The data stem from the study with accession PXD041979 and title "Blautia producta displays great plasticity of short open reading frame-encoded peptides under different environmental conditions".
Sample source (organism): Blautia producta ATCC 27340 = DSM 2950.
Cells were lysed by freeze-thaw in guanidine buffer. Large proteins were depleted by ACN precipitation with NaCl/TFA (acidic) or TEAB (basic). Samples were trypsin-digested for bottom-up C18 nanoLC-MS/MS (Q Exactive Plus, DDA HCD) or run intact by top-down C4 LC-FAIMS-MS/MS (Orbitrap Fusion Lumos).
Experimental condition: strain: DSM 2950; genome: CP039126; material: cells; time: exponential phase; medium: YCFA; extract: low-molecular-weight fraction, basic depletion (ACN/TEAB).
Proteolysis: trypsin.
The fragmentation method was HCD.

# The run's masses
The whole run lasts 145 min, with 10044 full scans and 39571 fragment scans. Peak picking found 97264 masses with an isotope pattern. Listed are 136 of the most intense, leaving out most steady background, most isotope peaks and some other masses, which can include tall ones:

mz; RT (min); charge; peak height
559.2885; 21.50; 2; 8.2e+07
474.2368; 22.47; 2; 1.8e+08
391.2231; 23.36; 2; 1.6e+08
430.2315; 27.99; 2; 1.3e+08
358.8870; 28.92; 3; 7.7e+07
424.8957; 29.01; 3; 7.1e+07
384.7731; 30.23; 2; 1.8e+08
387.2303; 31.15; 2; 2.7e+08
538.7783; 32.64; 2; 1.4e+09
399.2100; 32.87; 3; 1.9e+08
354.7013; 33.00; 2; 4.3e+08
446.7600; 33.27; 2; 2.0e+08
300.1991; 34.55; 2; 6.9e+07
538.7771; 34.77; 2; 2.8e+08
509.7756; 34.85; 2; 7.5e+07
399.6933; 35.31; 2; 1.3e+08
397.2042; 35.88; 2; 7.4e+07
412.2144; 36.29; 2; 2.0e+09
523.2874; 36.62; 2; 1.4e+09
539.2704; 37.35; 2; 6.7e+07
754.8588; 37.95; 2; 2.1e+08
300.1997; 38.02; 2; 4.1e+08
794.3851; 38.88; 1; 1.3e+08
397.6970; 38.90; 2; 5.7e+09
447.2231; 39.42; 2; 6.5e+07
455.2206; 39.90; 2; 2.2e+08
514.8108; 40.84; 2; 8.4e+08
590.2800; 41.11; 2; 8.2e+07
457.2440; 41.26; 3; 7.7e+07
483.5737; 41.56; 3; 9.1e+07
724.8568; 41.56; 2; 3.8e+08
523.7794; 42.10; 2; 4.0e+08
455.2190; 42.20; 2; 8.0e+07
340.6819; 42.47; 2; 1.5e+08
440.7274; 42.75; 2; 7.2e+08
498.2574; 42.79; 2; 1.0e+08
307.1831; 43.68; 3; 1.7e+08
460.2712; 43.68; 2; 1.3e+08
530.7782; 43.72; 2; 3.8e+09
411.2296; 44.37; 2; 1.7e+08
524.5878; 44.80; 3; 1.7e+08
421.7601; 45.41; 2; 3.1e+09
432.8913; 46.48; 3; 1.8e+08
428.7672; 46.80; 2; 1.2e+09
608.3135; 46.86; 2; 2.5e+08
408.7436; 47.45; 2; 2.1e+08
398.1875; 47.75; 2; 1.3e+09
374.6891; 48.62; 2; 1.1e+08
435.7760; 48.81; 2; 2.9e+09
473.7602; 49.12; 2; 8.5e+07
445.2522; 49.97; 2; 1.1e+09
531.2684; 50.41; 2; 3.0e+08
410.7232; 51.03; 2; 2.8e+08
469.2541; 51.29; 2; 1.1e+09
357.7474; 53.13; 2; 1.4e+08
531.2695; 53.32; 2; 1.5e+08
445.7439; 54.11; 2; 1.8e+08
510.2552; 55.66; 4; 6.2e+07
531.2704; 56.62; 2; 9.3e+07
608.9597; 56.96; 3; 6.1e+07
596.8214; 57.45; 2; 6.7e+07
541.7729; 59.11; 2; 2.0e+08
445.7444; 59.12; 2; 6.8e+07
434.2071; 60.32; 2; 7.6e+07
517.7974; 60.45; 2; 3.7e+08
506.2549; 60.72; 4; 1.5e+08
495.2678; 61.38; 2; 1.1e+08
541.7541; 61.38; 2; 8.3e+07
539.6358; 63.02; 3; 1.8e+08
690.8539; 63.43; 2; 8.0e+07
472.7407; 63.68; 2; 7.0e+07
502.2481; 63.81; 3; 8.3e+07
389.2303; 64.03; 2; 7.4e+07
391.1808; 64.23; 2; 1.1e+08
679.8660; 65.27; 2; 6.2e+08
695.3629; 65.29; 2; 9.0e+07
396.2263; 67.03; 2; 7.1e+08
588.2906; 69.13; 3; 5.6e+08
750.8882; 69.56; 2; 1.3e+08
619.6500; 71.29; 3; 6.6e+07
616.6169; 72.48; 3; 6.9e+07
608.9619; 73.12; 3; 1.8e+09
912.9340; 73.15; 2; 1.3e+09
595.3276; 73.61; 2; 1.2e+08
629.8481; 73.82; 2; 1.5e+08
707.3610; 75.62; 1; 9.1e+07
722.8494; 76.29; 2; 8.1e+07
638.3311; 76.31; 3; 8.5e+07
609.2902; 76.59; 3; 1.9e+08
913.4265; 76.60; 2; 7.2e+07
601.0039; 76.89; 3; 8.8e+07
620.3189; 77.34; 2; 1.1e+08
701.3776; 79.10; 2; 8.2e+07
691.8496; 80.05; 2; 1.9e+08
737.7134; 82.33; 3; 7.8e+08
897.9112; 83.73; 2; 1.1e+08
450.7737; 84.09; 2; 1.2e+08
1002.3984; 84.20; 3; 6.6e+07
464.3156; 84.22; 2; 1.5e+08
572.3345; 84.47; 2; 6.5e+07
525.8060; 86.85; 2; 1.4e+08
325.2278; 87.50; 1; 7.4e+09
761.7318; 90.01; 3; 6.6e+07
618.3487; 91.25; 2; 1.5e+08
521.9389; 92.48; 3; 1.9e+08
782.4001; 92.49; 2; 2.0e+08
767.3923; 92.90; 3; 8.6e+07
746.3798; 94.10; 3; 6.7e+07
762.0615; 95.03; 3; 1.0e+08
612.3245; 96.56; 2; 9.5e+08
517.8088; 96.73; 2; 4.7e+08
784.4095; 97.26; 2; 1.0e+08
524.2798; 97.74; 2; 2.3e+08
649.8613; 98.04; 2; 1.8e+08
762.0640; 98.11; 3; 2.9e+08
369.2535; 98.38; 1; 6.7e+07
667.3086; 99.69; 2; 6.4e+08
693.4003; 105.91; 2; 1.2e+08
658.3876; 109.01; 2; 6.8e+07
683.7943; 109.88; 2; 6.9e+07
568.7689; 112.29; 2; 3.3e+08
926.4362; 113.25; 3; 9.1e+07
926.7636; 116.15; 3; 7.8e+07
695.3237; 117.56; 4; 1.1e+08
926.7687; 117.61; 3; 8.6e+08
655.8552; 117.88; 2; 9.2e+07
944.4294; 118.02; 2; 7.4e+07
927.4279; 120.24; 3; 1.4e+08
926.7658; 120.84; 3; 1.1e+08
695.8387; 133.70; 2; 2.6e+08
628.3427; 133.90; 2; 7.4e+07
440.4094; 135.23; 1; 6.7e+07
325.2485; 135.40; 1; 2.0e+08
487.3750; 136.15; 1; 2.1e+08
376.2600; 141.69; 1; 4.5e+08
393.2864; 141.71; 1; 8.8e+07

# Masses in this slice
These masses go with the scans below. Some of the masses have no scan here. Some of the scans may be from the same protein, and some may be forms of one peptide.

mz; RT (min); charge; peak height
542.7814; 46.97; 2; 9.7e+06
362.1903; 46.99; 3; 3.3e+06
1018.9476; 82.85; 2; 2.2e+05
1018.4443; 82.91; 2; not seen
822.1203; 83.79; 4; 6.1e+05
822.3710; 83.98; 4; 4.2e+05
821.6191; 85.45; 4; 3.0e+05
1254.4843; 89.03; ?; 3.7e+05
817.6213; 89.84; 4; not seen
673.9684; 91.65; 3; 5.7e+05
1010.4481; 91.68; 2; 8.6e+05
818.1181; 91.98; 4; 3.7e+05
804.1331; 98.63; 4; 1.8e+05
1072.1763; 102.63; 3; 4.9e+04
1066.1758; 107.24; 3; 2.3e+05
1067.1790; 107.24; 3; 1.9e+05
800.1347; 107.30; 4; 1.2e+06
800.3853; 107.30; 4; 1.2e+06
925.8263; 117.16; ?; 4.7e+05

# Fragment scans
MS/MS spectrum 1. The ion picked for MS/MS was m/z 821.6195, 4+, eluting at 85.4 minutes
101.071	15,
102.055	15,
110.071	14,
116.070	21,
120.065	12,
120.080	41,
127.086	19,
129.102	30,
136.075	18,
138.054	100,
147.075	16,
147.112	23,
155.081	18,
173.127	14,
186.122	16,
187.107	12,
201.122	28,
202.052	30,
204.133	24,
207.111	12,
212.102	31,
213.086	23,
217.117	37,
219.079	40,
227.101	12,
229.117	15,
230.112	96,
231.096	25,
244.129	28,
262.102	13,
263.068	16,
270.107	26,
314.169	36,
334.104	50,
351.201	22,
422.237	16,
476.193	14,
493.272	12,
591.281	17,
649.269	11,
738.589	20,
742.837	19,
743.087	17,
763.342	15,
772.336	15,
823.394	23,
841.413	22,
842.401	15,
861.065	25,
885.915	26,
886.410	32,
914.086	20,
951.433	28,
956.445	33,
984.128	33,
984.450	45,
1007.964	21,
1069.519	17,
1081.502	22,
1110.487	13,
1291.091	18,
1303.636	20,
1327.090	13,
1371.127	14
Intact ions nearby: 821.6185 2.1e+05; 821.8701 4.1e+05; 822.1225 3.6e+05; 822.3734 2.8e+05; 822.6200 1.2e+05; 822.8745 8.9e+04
Proposed sequence: AM[Oxidation]DPNSAGSQFFIMHENSPHLDGQYAAFGK, probability 99%
Protein: Peptidyl-prolyl cis-trans isomerase (ppiB, A0A4P6M684)
Labelled peaks: b3 334.104, immonium F 120.080, b2 219.079, y27 3+ 984.128, y9 956.445, y16 2+ 13C 886.410, y1-H2O 129.102, y17 2+ 951.433, y16 2+ 885.915, b3-CH4SO 270.107, y23 3+ 861.065, y2 204.133, y1 147.112, y8 841.413, y19 2+ 1081.502, y3 351.201, y18 2+ 1007.964, y12 1303.636, b2-CH4SO 155.081, immonium Y 136.075, y23 2+ 1291.091, y10 1069.519, y2-H2O 186.122, y4 422.237, immonium Q 101.071, immonium E 102.055, immonium H 110.071, y2-NH3 187.107, y5 493.272

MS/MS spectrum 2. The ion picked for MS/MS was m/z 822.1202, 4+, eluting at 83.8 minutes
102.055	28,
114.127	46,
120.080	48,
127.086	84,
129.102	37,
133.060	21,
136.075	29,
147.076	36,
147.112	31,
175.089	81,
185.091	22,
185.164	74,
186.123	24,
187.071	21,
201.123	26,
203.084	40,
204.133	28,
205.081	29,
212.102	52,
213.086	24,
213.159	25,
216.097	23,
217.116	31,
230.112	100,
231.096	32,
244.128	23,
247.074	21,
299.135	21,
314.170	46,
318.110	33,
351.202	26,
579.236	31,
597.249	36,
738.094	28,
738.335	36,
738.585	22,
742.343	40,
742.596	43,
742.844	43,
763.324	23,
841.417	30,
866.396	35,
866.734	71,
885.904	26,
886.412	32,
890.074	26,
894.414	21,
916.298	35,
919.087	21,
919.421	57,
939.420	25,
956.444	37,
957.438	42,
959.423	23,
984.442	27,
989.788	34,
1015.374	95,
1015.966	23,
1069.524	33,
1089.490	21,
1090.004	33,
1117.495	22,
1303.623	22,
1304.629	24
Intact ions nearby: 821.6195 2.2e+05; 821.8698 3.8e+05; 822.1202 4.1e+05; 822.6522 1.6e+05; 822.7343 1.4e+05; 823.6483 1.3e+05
Proposed sequence: AMDPNSAGSQFFIM[Oxidation]HENSPHLDGQYAAFGK picked at isotope +2, probability 90%; else AMDPN[Deamidated]SAGSQFFIM[Oxidation]HENSPHLDGQYAAFGK picked at isotope +1, probability 10%
Protein: Peptidyl-prolyl cis-trans isomerase (ppiB, A0A4P6M684)
Labelled peaks, assuming the first: a2 175.089, y23 3+ 13C 866.734, y25 3+ 13C 919.421, immonium F 120.080, y27 4+ 13C 742.596, y27 4+ 13C2 742.844, b2 203.084, y27 4+ 742.343, y1-H2O 129.102, y9 956.444, y23 3+ 866.396, b3 318.110, y10 1069.524, y16 2+ 13C 886.412, y1 147.112, y8 841.417, immonium Y 136.075, immonium E 102.055, y2 204.133, y16 2+ 885.904, y3 351.202, y24 3+ 890.074, y9-NH3 939.420, y2-H2O 186.123, y12 13C 1304.629, y17 2+ 959.423, y18 2+ 1015.966, int SAG 216.097, y12 1303.623, y25 3+ 919.087, int PNS 299.135, y19 2+ 1089.490

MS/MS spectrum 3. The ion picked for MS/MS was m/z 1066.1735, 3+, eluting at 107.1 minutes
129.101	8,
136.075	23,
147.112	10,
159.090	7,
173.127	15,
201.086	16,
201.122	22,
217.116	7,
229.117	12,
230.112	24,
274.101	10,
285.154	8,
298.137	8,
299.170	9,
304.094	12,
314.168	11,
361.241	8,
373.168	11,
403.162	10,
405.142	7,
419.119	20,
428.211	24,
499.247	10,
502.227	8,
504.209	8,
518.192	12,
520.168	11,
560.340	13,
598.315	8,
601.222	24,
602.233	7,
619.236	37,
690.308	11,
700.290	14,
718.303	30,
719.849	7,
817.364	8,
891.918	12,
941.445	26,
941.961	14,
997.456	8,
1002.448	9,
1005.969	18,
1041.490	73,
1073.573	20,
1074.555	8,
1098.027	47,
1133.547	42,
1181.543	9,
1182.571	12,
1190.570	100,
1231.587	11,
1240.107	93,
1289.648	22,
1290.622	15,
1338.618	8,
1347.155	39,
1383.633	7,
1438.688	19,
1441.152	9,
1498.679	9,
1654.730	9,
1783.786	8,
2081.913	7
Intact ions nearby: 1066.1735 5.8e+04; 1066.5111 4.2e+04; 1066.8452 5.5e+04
Proposed sequence: VTDGMDVVNAIAEVQTDYSDRPMEAQTIK, probability 99%
Protein: Peptidyl-prolyl cis-trans isomerase (ppiB, A0A4P6M684)
Labelled peaks: y21 2+ 1190.570, y22 2+ 1240.107, y18 2+ 1041.490, y19 2+ 1098.027, y20 2+ 1133.547, y24 2+ 1347.155, b6 619.236, b7 718.303, y16 2+ 941.445, b6-H2O 601.222, int QT 230.112, int DVVN 428.211, immonium Y 136.075, y23 2+ 1289.648, b2 201.122, y9 1073.573, int DGMD 419.119, y12 1438.688, y17 2+ 1005.969, int AE 201.086, a2 173.127, b7-H2O 700.290, y5 560.340, int EV 229.117, y15 2+ 891.918, int DGM 304.094, y22-NH3 2+ 1231.587, int DVV 314.168, b4 373.168, a7 690.308, int GMDV 403.162, int TDG 274.101, y1 147.112, y27 2+ 1498.679, b10 1002.448, int NAI 299.170, y3 361.241, b5 504.209, int VNA 285.154, y17-NH3 2+ 997.456, b3-H2O 298.137, y24-NH3 2+ 1338.618, b8 817.364, y1-H2O 129.101, y12 2+ 719.849, int TDGM 405.142

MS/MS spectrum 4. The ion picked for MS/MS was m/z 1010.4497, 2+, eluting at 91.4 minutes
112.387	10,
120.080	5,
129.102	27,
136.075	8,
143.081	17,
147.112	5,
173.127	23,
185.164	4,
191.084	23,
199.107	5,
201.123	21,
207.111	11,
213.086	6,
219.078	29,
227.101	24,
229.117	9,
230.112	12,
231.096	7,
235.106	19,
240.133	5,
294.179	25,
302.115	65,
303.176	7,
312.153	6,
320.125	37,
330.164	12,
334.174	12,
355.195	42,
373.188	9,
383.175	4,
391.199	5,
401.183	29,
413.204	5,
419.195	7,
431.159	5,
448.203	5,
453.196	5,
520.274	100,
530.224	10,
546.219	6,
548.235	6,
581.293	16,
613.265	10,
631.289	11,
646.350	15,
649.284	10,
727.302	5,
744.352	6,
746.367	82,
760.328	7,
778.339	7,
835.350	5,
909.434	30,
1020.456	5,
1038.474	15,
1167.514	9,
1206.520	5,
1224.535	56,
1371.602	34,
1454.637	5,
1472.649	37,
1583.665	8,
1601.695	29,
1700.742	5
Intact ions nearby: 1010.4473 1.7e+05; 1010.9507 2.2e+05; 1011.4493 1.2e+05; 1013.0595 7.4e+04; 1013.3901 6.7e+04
Proposed sequence: SMTVETFGEEYPEPEKF, probability 99%
Protein: Peptidyl-prolyl cis-trans isomerase (ppiB, A0A4P6M684)
Labelled peaks: y4 520.274, y6 746.367, b3-H2O 302.115, y10 1224.535, int PEK 355.195, b3 320.125, y12 1472.649, y11 1371.602, y7 909.434, y13 1601.695, b4-H2O 401.183, b2 219.078, y2 294.179, int PE 227.101, int TV-CO 173.127, a2 191.084, int TV 201.123, int PEPEK 581.293, y8 1038.474, int TVE 330.164, b6 649.284, b5-H2O 530.224, y9 1167.514, int VE 229.117, immonium Y 136.075, int ET 231.096, b7-H2O 778.339, b4 419.195, b5 548.235, int ET-H2O 213.086, int TVE-H2O 312.153, a4 391.199, y12-H2O 1454.637, int PE-CO 199.107, y10-H2O 1206.520, y8-H2O 1020.456, immonium F 120.080, int PEPE 453.196

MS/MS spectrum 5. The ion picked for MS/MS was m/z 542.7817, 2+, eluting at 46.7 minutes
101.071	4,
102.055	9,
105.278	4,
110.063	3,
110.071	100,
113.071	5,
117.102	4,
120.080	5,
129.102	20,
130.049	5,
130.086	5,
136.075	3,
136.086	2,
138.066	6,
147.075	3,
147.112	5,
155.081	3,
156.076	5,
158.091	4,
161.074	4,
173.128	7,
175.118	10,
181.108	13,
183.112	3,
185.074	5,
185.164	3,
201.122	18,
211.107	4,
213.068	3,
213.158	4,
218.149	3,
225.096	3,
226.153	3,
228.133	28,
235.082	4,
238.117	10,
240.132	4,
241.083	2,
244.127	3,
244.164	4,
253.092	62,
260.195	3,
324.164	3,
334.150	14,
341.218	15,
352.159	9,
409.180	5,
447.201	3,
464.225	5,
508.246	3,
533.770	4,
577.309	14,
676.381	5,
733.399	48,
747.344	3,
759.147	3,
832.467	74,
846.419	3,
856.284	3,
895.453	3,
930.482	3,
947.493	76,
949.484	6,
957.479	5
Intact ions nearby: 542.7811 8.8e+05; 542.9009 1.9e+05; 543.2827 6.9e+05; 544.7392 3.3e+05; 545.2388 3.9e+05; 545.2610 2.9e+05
Proposed sequence: HDVGVLSMAR, probability 99%
Protein: Peptidyl-prolyl cis-trans isomerase (ppiB, A0A4P6M684)
Labelled peaks: immonium H 110.071, y9 947.493, y8 832.467, b2 253.092, y7 733.399, int LS 201.122, b3-H2O 334.150, y5 577.309, y1 175.118, b3 352.159, int LS-CO 173.128, y6 676.381, b4 409.180, y4 464.225, prec-H2O 2+ 533.770, b2-H2O 235.082, int VL 213.158, y1-NH3 158.091, b5 508.246, int VL-CO 185.164, y4-NH3 447.201, a2 225.096, int LS-H2O 183.112, a3 324.164

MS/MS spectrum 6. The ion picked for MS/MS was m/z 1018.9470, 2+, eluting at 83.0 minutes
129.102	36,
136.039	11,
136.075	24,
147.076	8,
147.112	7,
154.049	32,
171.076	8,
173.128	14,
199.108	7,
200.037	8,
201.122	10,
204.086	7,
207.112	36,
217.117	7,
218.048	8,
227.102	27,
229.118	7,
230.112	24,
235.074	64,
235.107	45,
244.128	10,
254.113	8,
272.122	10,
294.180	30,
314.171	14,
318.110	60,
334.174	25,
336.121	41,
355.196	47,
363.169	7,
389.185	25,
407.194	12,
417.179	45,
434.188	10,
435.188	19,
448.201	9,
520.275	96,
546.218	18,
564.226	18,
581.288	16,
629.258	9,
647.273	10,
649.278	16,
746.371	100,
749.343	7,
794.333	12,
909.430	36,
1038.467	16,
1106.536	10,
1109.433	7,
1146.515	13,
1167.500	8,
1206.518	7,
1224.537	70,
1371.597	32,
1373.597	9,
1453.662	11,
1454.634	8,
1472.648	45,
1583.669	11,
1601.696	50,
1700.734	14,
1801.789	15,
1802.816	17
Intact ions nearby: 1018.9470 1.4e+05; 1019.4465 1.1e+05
Proposed sequence: SM[Oxidation]TVETFGEEYPEPEKF picked at isotope +1, probability 99%
Protein: Peptidyl-prolyl cis-trans isomerase (ppiB, A0A4P6M684)
Labelled peaks: y6 746.371, y4 520.275, y10 1224.537, b2 235.074, b3-H2O 318.110, y13 1601.696, int PEK 355.196, b4-H2O 417.179, y12 1472.648, b3 336.121, y7 909.430, y11 1371.597, y2 294.180, int PE 227.102, immonium Y 136.075, b4 435.188, b5-H2O 546.218, b5 564.226, y8 1038.467, int PEPEK 581.288, y15 1801.789, int TV-CO 173.128, b7-H2O 794.333, a4 407.194, y13-H2O 1583.669, b3-CH4SO 272.122, int TV 201.122, b6-H2O 647.273, b2-CH4SO 171.076, y12-H2O 1454.634, y9 1167.500, int PE-CO 199.108, b10-H2O 1109.433, int VE 229.118, y10-H2O 1206.518

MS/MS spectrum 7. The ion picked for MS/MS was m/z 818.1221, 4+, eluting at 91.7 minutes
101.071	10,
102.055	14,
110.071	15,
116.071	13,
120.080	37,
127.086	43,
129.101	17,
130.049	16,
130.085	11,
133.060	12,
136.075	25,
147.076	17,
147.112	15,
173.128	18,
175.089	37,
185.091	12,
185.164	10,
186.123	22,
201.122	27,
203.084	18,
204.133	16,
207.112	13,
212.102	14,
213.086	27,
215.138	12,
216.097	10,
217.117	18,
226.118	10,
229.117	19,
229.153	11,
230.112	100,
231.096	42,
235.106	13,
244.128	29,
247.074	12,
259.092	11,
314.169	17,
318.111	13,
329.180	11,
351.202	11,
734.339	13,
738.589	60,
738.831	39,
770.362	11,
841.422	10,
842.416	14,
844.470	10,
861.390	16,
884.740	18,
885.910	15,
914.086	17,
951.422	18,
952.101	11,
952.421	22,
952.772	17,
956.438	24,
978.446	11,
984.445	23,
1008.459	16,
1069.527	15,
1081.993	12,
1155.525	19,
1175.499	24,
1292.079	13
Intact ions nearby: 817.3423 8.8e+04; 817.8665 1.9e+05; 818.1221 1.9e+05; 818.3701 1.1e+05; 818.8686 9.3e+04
Proposed sequence: AMDPNSAGSQFFIMHENSPHLDGQYAAFGK picked at isotope +2, probability 70%; else AMDPNSAGSQFFIMHEN[Deamidated]SPHLDGQYAAFGK picked at isotope +1, probability 15%
Protein: Peptidyl-prolyl cis-trans isomerase (ppiB, A0A4P6M684)
Labelled peaks, assuming the first: immonium F 120.080, a2 175.089, immonium Y 136.075, y9 956.438, y2-H2O 186.123, y17 2+ 951.422, y24 3+ 884.740, b2 203.084, y1-H2O 129.101, y2 204.133, y16 2+ 885.910, y10 1069.527, y1 147.112, immonium H 110.071, immonium E 102.055, b3 318.111, y1-NH3 130.085, y3 351.202, y20 3+ 770.362, int SAG 216.097, immonium Q 101.071, y8 841.422

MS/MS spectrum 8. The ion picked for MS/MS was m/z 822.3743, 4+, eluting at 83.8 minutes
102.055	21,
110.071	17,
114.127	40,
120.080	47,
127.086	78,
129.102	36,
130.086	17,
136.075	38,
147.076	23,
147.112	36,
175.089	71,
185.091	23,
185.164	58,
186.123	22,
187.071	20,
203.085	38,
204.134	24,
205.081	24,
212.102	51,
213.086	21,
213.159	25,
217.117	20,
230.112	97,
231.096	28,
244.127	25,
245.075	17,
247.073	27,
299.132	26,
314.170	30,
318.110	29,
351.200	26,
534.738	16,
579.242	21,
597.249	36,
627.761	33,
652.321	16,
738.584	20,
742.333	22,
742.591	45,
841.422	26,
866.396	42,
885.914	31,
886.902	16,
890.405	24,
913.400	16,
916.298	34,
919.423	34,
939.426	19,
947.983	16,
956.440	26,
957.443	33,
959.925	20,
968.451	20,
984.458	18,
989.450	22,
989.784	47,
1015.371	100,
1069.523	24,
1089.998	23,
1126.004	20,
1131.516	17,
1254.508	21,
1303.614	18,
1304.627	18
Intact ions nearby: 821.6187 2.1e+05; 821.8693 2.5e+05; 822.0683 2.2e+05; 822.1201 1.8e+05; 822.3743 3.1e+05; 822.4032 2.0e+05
Proposed sequence: AMDPNSAGSQFFIM[Oxidation]HENSPHLDGQYAAFGK picked at isotope +3, probability 75%; else AMDPN[Deamidated]SAGSQFFIM[Oxidation]HENSPHLDGQYAAFGK picked at isotope +2, probability 5%
Protein: Peptidyl-prolyl cis-trans isomerase (ppiB, A0A4P6M684)
Labelled peaks, assuming the first: a2 175.089, y27 3+ 13C 989.784, immonium F 120.080, y23 3+ 866.396, immonium Y 136.075, b2 203.085, y1 147.112, y1-H2O 129.102, y9 13C 957.443, y16 2+ 885.914, b3 318.110, y9 956.440, y8 841.422, int PNS 299.132, y3 351.200, y10 1069.523, y2 204.134, y27 3+ 989.450, y2-H2O 186.123, immonium E 102.055, y9-NH3 939.426, immonium H 110.071, y1-NH3 130.086, y12 2+ 652.321

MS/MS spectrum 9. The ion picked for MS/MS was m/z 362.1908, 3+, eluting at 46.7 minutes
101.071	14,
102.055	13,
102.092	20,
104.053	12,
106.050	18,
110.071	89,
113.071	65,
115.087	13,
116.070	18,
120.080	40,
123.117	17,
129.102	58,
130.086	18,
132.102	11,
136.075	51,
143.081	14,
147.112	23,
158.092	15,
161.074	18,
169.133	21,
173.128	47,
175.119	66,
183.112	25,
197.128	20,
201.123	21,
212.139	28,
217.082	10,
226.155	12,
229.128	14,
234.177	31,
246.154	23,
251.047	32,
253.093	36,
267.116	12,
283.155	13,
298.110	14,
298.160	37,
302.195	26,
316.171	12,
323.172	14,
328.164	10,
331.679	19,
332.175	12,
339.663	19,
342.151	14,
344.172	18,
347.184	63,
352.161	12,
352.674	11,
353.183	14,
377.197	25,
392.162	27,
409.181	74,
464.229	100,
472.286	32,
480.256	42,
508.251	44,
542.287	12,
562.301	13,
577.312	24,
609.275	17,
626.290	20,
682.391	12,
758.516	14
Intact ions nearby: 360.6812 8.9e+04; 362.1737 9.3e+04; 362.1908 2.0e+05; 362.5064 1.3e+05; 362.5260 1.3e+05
The same neutral mass as scan 5, in a different charge state and at about the same time. Recurring here: that scan's b2, b3, b4, b5, y1, y4 and y5.
Proposed sequence: HDVGVLSMAR, probability 99%
Protein: Peptidyl-prolyl cis-trans isomerase (ppiB, A0A4P6M684)
Labelled peaks: y4 464.229, immonium H 110.071, b4 409.181, y1 175.119, b5 508.251, a5 480.256, b2 253.093, y3 377.197, y5 577.312, y2 246.154, y1-NH3 158.092, y2-NH3 229.128, b3 352.161, immonium M 104.053

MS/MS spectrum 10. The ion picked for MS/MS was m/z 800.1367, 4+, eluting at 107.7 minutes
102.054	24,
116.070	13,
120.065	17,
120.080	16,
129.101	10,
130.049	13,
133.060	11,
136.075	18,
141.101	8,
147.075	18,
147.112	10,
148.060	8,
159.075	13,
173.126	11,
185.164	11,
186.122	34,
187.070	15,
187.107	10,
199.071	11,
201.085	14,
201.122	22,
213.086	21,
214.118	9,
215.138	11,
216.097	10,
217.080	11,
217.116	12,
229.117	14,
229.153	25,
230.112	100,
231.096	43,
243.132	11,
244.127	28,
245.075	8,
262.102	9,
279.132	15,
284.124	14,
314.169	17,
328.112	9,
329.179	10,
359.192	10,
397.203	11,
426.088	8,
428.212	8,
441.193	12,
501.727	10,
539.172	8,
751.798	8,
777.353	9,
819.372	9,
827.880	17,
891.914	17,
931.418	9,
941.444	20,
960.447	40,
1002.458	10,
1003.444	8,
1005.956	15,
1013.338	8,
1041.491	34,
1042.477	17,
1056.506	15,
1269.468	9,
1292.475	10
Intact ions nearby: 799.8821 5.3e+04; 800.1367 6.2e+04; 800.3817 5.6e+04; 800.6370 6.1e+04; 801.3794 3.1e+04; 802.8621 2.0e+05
Proposed sequence: VTDGMDVVNAIAEVQTDYSDRPMEAQTIK picked at isotope +1, probability 90%
Protein: Peptidyl-prolyl cis-trans isomerase (ppiB, A0A4P6M684)
Labelled peaks: y18 2+ 1041.491, immonium E 102.054, b2 201.122, y16 2+ 941.444, immonium Y 136.075, y14 2+ 827.880, y15 2+ 891.914, y17 2+ 1005.956, a2 173.126, y1 147.112, y1-H2O 129.101, b10 1002.458, y14-NH3 2+ 819.372, y13 2+ 777.353, b9 931.418

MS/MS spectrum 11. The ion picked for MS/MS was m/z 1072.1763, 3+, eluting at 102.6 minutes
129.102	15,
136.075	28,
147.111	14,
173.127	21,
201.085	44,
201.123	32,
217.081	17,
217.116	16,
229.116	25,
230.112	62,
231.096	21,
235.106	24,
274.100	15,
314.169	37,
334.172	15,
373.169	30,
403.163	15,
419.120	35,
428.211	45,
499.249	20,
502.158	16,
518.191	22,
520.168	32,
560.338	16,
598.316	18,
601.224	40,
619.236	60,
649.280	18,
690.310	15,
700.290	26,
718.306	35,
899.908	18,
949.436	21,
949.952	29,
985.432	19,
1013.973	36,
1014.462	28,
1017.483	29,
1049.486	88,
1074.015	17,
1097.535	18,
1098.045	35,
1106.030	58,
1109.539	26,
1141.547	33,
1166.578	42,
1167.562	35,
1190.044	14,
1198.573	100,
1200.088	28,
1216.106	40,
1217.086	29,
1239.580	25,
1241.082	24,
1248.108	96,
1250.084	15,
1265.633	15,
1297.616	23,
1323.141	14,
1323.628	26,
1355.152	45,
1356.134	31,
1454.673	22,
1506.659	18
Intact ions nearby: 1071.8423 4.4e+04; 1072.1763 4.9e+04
Proposed sequence: VTDGMDVVNAIAEVQTDYSDRPM[Oxidation]EAQTIK picked at isotope +2, probability 98%
Protein: Peptidyl-prolyl cis-trans isomerase (ppiB, A0A4P6M684)
Labelled peaks: y21 2+ 1198.573, y22 2+ 1248.108, y18 2+ 1049.486, int QT 230.112, b6 619.236, y19 2+ 1106.030, y24 2+ 1355.152, int DVVN 428.211, int AE 201.085, y22-CH4SO 2+ 1216.106, b6-H2O 601.224, int DVV 314.169, y17 2+ 1013.973, b7 718.306, int DGMD 419.120, y20 2+ 1141.547, b2 201.123, b4 373.169, y18-CH4SO 2+ 1017.483, immonium Y 136.075, b7-H2O 700.290, int EV 229.116, y22-NH3 2+ 1239.580, y23 2+ 1297.616, y12 1454.673, y16 2+ 949.436, a2 173.127, b10-NH3 985.432, y15 2+ 899.908, b11-H2O 1097.535, int TD 217.081, y5 560.338, int TDG 274.100, y1-H2O 129.102, a7 690.310, int GMDV 403.163, y23-CH4SO 2+ 1265.633, y21-NH3 2+ 1190.044, y1 147.111

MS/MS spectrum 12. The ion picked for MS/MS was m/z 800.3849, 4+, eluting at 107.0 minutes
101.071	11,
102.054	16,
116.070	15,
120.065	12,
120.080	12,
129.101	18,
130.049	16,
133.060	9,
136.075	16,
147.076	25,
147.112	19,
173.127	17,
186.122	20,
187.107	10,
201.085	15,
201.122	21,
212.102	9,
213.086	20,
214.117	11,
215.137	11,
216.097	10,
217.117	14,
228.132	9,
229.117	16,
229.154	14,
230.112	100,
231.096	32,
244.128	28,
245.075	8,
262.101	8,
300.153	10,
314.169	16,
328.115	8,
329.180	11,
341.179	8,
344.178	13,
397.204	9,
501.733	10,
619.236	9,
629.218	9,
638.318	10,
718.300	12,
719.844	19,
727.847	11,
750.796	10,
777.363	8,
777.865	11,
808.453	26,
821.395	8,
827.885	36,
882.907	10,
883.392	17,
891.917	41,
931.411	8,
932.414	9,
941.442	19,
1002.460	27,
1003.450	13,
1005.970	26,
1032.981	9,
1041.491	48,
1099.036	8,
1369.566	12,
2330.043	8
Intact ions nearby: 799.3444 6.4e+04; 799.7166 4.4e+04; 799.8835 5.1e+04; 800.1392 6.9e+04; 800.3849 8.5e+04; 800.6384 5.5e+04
Proposed sequence: VTDGMDVVNAIAEVQTDYSDRPMEAQTIK picked at isotope +2, probability 99%
Protein: Peptidyl-prolyl cis-trans isomerase (ppiB, A0A4P6M684)
Labelled peaks: y18 2+ 1041.491, y15 2+ 891.917, y14 2+ 827.885, b10 1002.460, y17 2+ 1005.970, b2 201.122, y1 147.112, y12 2+ 719.844, y16 2+ 941.442, y1-H2O 129.101, a2 173.127, y15-NH3 2+ 883.392, immonium Y 136.075, int DVV 314.169, immonium E 102.054, b7 718.300, y13 2+ 13C 777.865, int VQT 329.180, immonium Q 101.071, int AEV 300.153, y15-H2O 2+ 882.907, y11 2+ 638.318, b6 619.236, b9 13C 932.414, y18-NH3 2+ 1032.981, y13 2+ 777.363, b9 931.411

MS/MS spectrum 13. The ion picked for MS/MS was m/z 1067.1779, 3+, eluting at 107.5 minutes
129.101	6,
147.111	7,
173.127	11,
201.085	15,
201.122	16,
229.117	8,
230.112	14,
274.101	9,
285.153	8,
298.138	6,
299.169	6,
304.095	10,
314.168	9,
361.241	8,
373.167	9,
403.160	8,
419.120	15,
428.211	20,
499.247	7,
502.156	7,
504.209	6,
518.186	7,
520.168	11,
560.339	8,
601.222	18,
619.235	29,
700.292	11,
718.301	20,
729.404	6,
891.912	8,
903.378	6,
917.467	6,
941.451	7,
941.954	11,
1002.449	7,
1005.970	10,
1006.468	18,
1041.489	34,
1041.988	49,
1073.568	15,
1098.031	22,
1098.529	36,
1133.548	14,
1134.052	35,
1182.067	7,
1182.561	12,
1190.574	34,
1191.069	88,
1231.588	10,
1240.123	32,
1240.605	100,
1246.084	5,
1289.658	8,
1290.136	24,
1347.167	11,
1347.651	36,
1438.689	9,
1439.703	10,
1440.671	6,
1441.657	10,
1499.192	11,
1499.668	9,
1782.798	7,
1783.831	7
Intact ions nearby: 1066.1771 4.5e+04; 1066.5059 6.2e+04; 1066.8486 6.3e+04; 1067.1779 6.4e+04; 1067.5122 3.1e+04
Proposed sequence: VTDGMDVVNAIAEVQTDYSDRPMEAQTIK picked at isotope +3, probability 55%; else VTDGMDVVN[Deamidated]AIAEVQTDYSDRPMEAQTIK picked at isotope +2, probability 45%
Protein: Peptidyl-prolyl cis-trans isomerase (ppiB, A0A4P6M684)
Labelled peaks, assuming the first: y21 2+ 13C 1191.069, y18 2+ 13C 1041.988, y19 2+ 13C 1098.529, y20 2+ 13C 1134.052, y21 2+ 1190.574, y18 2+ 1041.489, y22 2+ 1240.123, b6 619.235, y19 2+ 1098.031, b7 718.301, int DVVN 428.211, y17 2+ 13C 1006.468, b6-H2O 601.222, b2 201.122, int DGMD 419.120, y9 1073.568, int AE 201.085, y20 2+ 1133.548, int QT 230.112, y21-NH3 2+ 13C 1182.561, a2 173.127, y16 2+ 13C 941.954, y24 2+ 1347.167, b7-H2O 700.292, y17 2+ 1005.970, int DGM 304.095, y22-NH3 2+ 1231.588, y12 13C 1439.703, int TDG 274.101, int DVV 314.168, b4 373.167, y12 1438.689, y5 560.339, int EV 229.117, y3 361.241, int GMDV 403.160, y15 2+ 891.912, int VNA 285.153, y1 147.111, y15 1782.798, y21-NH3 2+ 1182.067, b10 1002.449, y16 2+ 941.451, b5 504.209, y8 917.467, y1-H2O 129.101, int NAI 299.169, b3-H2O 298.138

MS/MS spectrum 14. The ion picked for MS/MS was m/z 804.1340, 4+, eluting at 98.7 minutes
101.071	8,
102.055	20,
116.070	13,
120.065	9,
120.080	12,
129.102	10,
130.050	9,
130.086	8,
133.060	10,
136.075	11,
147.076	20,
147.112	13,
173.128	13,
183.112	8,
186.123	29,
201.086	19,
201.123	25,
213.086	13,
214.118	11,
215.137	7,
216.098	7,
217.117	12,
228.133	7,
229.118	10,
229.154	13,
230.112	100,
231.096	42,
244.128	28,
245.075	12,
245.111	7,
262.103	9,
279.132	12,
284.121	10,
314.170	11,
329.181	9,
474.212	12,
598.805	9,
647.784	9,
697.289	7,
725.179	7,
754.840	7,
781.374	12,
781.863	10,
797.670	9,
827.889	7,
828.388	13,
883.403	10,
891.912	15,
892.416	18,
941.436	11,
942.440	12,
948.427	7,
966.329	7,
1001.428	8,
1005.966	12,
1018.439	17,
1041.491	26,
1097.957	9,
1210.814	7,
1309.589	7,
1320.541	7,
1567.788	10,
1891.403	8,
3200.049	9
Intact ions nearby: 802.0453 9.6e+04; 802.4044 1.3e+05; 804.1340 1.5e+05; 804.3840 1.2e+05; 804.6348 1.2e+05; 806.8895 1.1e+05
Proposed sequence: VTDGM[Oxidation]DVVNAIAEVQTDYSDRPMEAQTIK picked at isotope +1, probability 90%
Protein: Peptidyl-prolyl cis-trans isomerase (ppiB, A0A4P6M684)
Labelled peaks: y18 2+ 1041.491, b2 201.123, immonium E 102.055, y15 2+ 13C 892.416, b10 1018.439, y15 2+ 891.912, a2 173.128, y1 147.112, y14 2+ 13C 828.388, y17 2+ 1005.966, int DVV 314.170, immonium Y 136.075, y16 2+ 941.436, y1-H2O 129.102, y15-NH3 2+ 883.403, int VQT 329.181, b2-H2O 183.112, y1-NH3 130.086, b10-NH3 1001.428, immonium Q 101.071, y14 2+ 827.889

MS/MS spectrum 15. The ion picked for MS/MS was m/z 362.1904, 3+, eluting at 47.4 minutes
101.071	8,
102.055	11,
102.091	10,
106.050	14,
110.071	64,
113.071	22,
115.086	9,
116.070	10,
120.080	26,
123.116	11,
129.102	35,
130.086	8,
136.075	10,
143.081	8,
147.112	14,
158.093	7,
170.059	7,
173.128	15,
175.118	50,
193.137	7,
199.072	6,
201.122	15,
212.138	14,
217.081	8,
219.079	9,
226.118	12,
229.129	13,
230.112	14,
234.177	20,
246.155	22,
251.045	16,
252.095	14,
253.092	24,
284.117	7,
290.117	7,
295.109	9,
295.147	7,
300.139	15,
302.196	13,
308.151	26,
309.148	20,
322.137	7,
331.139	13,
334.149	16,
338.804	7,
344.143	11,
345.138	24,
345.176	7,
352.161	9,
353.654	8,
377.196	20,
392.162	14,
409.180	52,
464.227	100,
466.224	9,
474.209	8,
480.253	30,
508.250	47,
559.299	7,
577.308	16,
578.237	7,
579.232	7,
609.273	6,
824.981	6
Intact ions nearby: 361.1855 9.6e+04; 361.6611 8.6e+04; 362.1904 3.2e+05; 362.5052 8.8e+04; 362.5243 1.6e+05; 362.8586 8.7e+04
Same neutral mass as scan 5, in a different charge state. The peaks in common include scan 5's b2, b3, b4, b5, y1, y4 and y5.
Proposed sequence: HDVGVLSMAR, probability 99%
Protein: Peptidyl-prolyl cis-trans isomerase (ppiB, A0A4P6M684)
Labelled peaks: y4 464.227, immonium H 110.071, b4 409.180, y1 175.118, b5 508.250, a5 480.253, b2 253.092, y2 246.155, y3 377.196, b3-H2O 334.149, y5 577.308, int LS-CO 173.128, int LS 201.122, y2-NH3 229.129, b3 352.161, int SM 219.079, y5-H2O 559.299, int SMA 290.117, y1-NH3 158.093

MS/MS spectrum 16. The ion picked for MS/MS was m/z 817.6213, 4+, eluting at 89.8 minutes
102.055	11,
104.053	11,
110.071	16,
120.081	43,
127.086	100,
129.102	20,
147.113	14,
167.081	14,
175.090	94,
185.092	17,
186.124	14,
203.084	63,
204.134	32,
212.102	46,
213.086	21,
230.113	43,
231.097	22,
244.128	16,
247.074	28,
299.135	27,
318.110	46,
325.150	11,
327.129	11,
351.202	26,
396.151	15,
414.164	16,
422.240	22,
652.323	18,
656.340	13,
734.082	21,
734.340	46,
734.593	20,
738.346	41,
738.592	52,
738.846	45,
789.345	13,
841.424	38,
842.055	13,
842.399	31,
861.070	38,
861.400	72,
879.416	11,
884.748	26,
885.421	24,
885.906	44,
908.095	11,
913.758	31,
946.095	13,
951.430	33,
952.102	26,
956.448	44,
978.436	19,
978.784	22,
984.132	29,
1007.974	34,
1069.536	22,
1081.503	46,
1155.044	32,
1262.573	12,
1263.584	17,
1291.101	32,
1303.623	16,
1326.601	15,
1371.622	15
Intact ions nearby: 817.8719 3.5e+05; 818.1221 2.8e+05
Relative to scan 1, the neutral mass is about 15.99 Da lighter. Shared peaks include scan 1's y10, y16 2+, y17 2+, y18 2+, y19 2+, y23 2+, y23 3+ and y27 3+. Moved by the same mass: scan 1's b2 to 203.084, b3 to 318.110.
Proposed sequence: AMDPNSAGSQFFIMHENSPHLDGQYAAFGK, probability 99%
Protein: Peptidyl-prolyl cis-trans isomerase (ppiB, A0A4P6M684)
Labelled peaks: a2 175.090, y23 3+ 13C 861.400, b2 203.084, y27 4+ 13C 738.592, y19 2+ 1081.503, b3 318.110, int PN 212.102, y27 4+ 13C2 738.846, y9 956.448, y16 2+ 885.906, immonium F 120.081, y27 4+ 738.346, y8 841.424, y23 3+ 861.070, y18 2+ 1007.974, y17 2+ 951.430, y20 2+ 1155.044, y2 204.134, y23 2+ 1291.101, y25 3+ 913.758, y27 3+ 984.132, int MD 247.074, int PNS 299.135, y3 351.202, y24 3+ 884.748, y10 1069.536, y4 422.240, int DP 213.086, y1-H2O 129.102, y12 2+ 652.323, int SP 185.092, int DPNS 414.164, immonium H 110.071, y2-H2O 186.124, y1 147.113, int SP-H2O 167.081, y6 656.340, y22 3+ 842.055, y22 2+ 1262.573, immonium E 102.055, immonium M 104.053, int DPN 327.129

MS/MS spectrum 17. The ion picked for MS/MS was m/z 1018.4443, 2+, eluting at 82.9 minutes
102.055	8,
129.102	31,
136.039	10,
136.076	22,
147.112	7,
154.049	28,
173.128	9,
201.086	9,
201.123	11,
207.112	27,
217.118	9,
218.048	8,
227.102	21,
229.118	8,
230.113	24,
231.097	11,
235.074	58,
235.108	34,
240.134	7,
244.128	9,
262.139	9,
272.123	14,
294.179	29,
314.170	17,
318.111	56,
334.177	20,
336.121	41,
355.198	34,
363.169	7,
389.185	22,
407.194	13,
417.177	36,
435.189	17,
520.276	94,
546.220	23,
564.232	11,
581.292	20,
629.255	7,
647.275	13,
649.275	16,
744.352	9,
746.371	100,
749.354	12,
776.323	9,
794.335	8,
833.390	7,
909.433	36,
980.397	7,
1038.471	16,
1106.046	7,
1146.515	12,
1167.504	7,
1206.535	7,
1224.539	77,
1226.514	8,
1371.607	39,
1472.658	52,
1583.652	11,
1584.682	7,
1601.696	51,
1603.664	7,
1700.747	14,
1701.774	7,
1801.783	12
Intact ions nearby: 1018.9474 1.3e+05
Against scan 4, this peptide measures about 15.99 Da heavier. Recurring here: scan 4's y4, y6, y7, y8, y10, y11, y12 and y13. Moved by the same mass: scan 4's b2 to 235.074, b3 to 336.121, b4 to 435.189, b5 to 564.232.
Proposed sequence: SM[Oxidation]TVETFGEEYPEPEKF, probability 99%
Protein: Peptidyl-prolyl cis-trans isomerase (ppiB, A0A4P6M684)
Labelled peaks: y6 746.371, y4 520.276, y10 1224.539, b2 235.074, b3-H2O 318.111, y12 1472.658, y13 1601.696, b3 336.121, y11 1371.607, b4-H2O 417.177, y7 909.433, int PEK 355.198, y2 294.179, b5-H2O 546.220, immonium Y 136.076, int PE 227.102, int PEPEK 581.292, b4 435.189, y8 1038.471, b3-CH4SO 272.123, b6-H2O 647.275, a4 407.194, int TV 201.123, int ET 231.097, b5 564.232, int TV-CO 173.128, b11-CH4SO 1226.514, int VE 229.118, immonium E 102.055, b7-H2O 794.335, y13-NH3 1584.682, y10-H2O 1206.535, b9-H2O 980.397

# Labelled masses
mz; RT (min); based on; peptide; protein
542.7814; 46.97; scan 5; HDVGVLSMAR; ppiB
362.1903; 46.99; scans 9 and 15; HDVGVLSMAR; ppiB
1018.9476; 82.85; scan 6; SM[Oxidation]TVETFGEEYPEPEKF picked at isotope +1; ppiB
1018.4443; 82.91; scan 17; SM[Oxidation]TVETFGEEYPEPEKF; ppiB
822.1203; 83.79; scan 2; AMDPNSAGSQFFIM[Oxidation]HENSPHLDGQYAAFGK picked at isotope +2; ppiB
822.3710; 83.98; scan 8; AMDPNSAGSQFFIM[Oxidation]HENSPHLDGQYAAFGK picked at isotope +3 (uncertain); ppiB
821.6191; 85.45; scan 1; AM[Oxidation]DPNSAGSQFFIMHENSPHLDGQYAAFGK; ppiB
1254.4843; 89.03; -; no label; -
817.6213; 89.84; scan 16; AMDPNSAGSQFFIMHENSPHLDGQYAAFGK; ppiB
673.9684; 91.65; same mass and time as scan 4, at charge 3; SMTVETFGEEYPEPEKF; ppiB
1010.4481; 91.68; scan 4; SMTVETFGEEYPEPEKF; ppiB
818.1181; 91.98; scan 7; AMDPNSAGSQFFIMHENSPHLDGQYAAFGK picked at isotope +2 (uncertain); ppiB
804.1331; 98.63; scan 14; VTDGM[Oxidation]DVVNAIAEVQTDYSDRPMEAQTIK picked at isotope +1; ppiB
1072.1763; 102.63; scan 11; VTDGMDVVNAIAEVQTDYSDRPM[Oxidation]EAQTIK picked at isotope +2; ppiB
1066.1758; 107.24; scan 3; VTDGMDVVNAIAEVQTDYSDRPMEAQTIK; ppiB
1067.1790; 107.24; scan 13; VTDGMDVVNAIAEVQTDYSDRPMEAQTIK picked at isotope +3 (uncertain); ppiB
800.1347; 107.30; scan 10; VTDGMDVVNAIAEVQTDYSDRPMEAQTIK picked at isotope +1; ppiB
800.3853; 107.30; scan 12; VTDGMDVVNAIAEVQTDYSDRPMEAQTIK picked at isotope +2; ppiB
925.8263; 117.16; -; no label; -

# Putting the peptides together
- Scans 1, 2, 3, 4, 5, 6, 7, 8, 9, 10, 11, 12, 13, 14, 15, 16 and 17: 4 peptides of Peptidyl-prolyl cis-trans isomerase (ppiB, A0A4P6M684). These scans cover residues 87-172 of its 172 residues.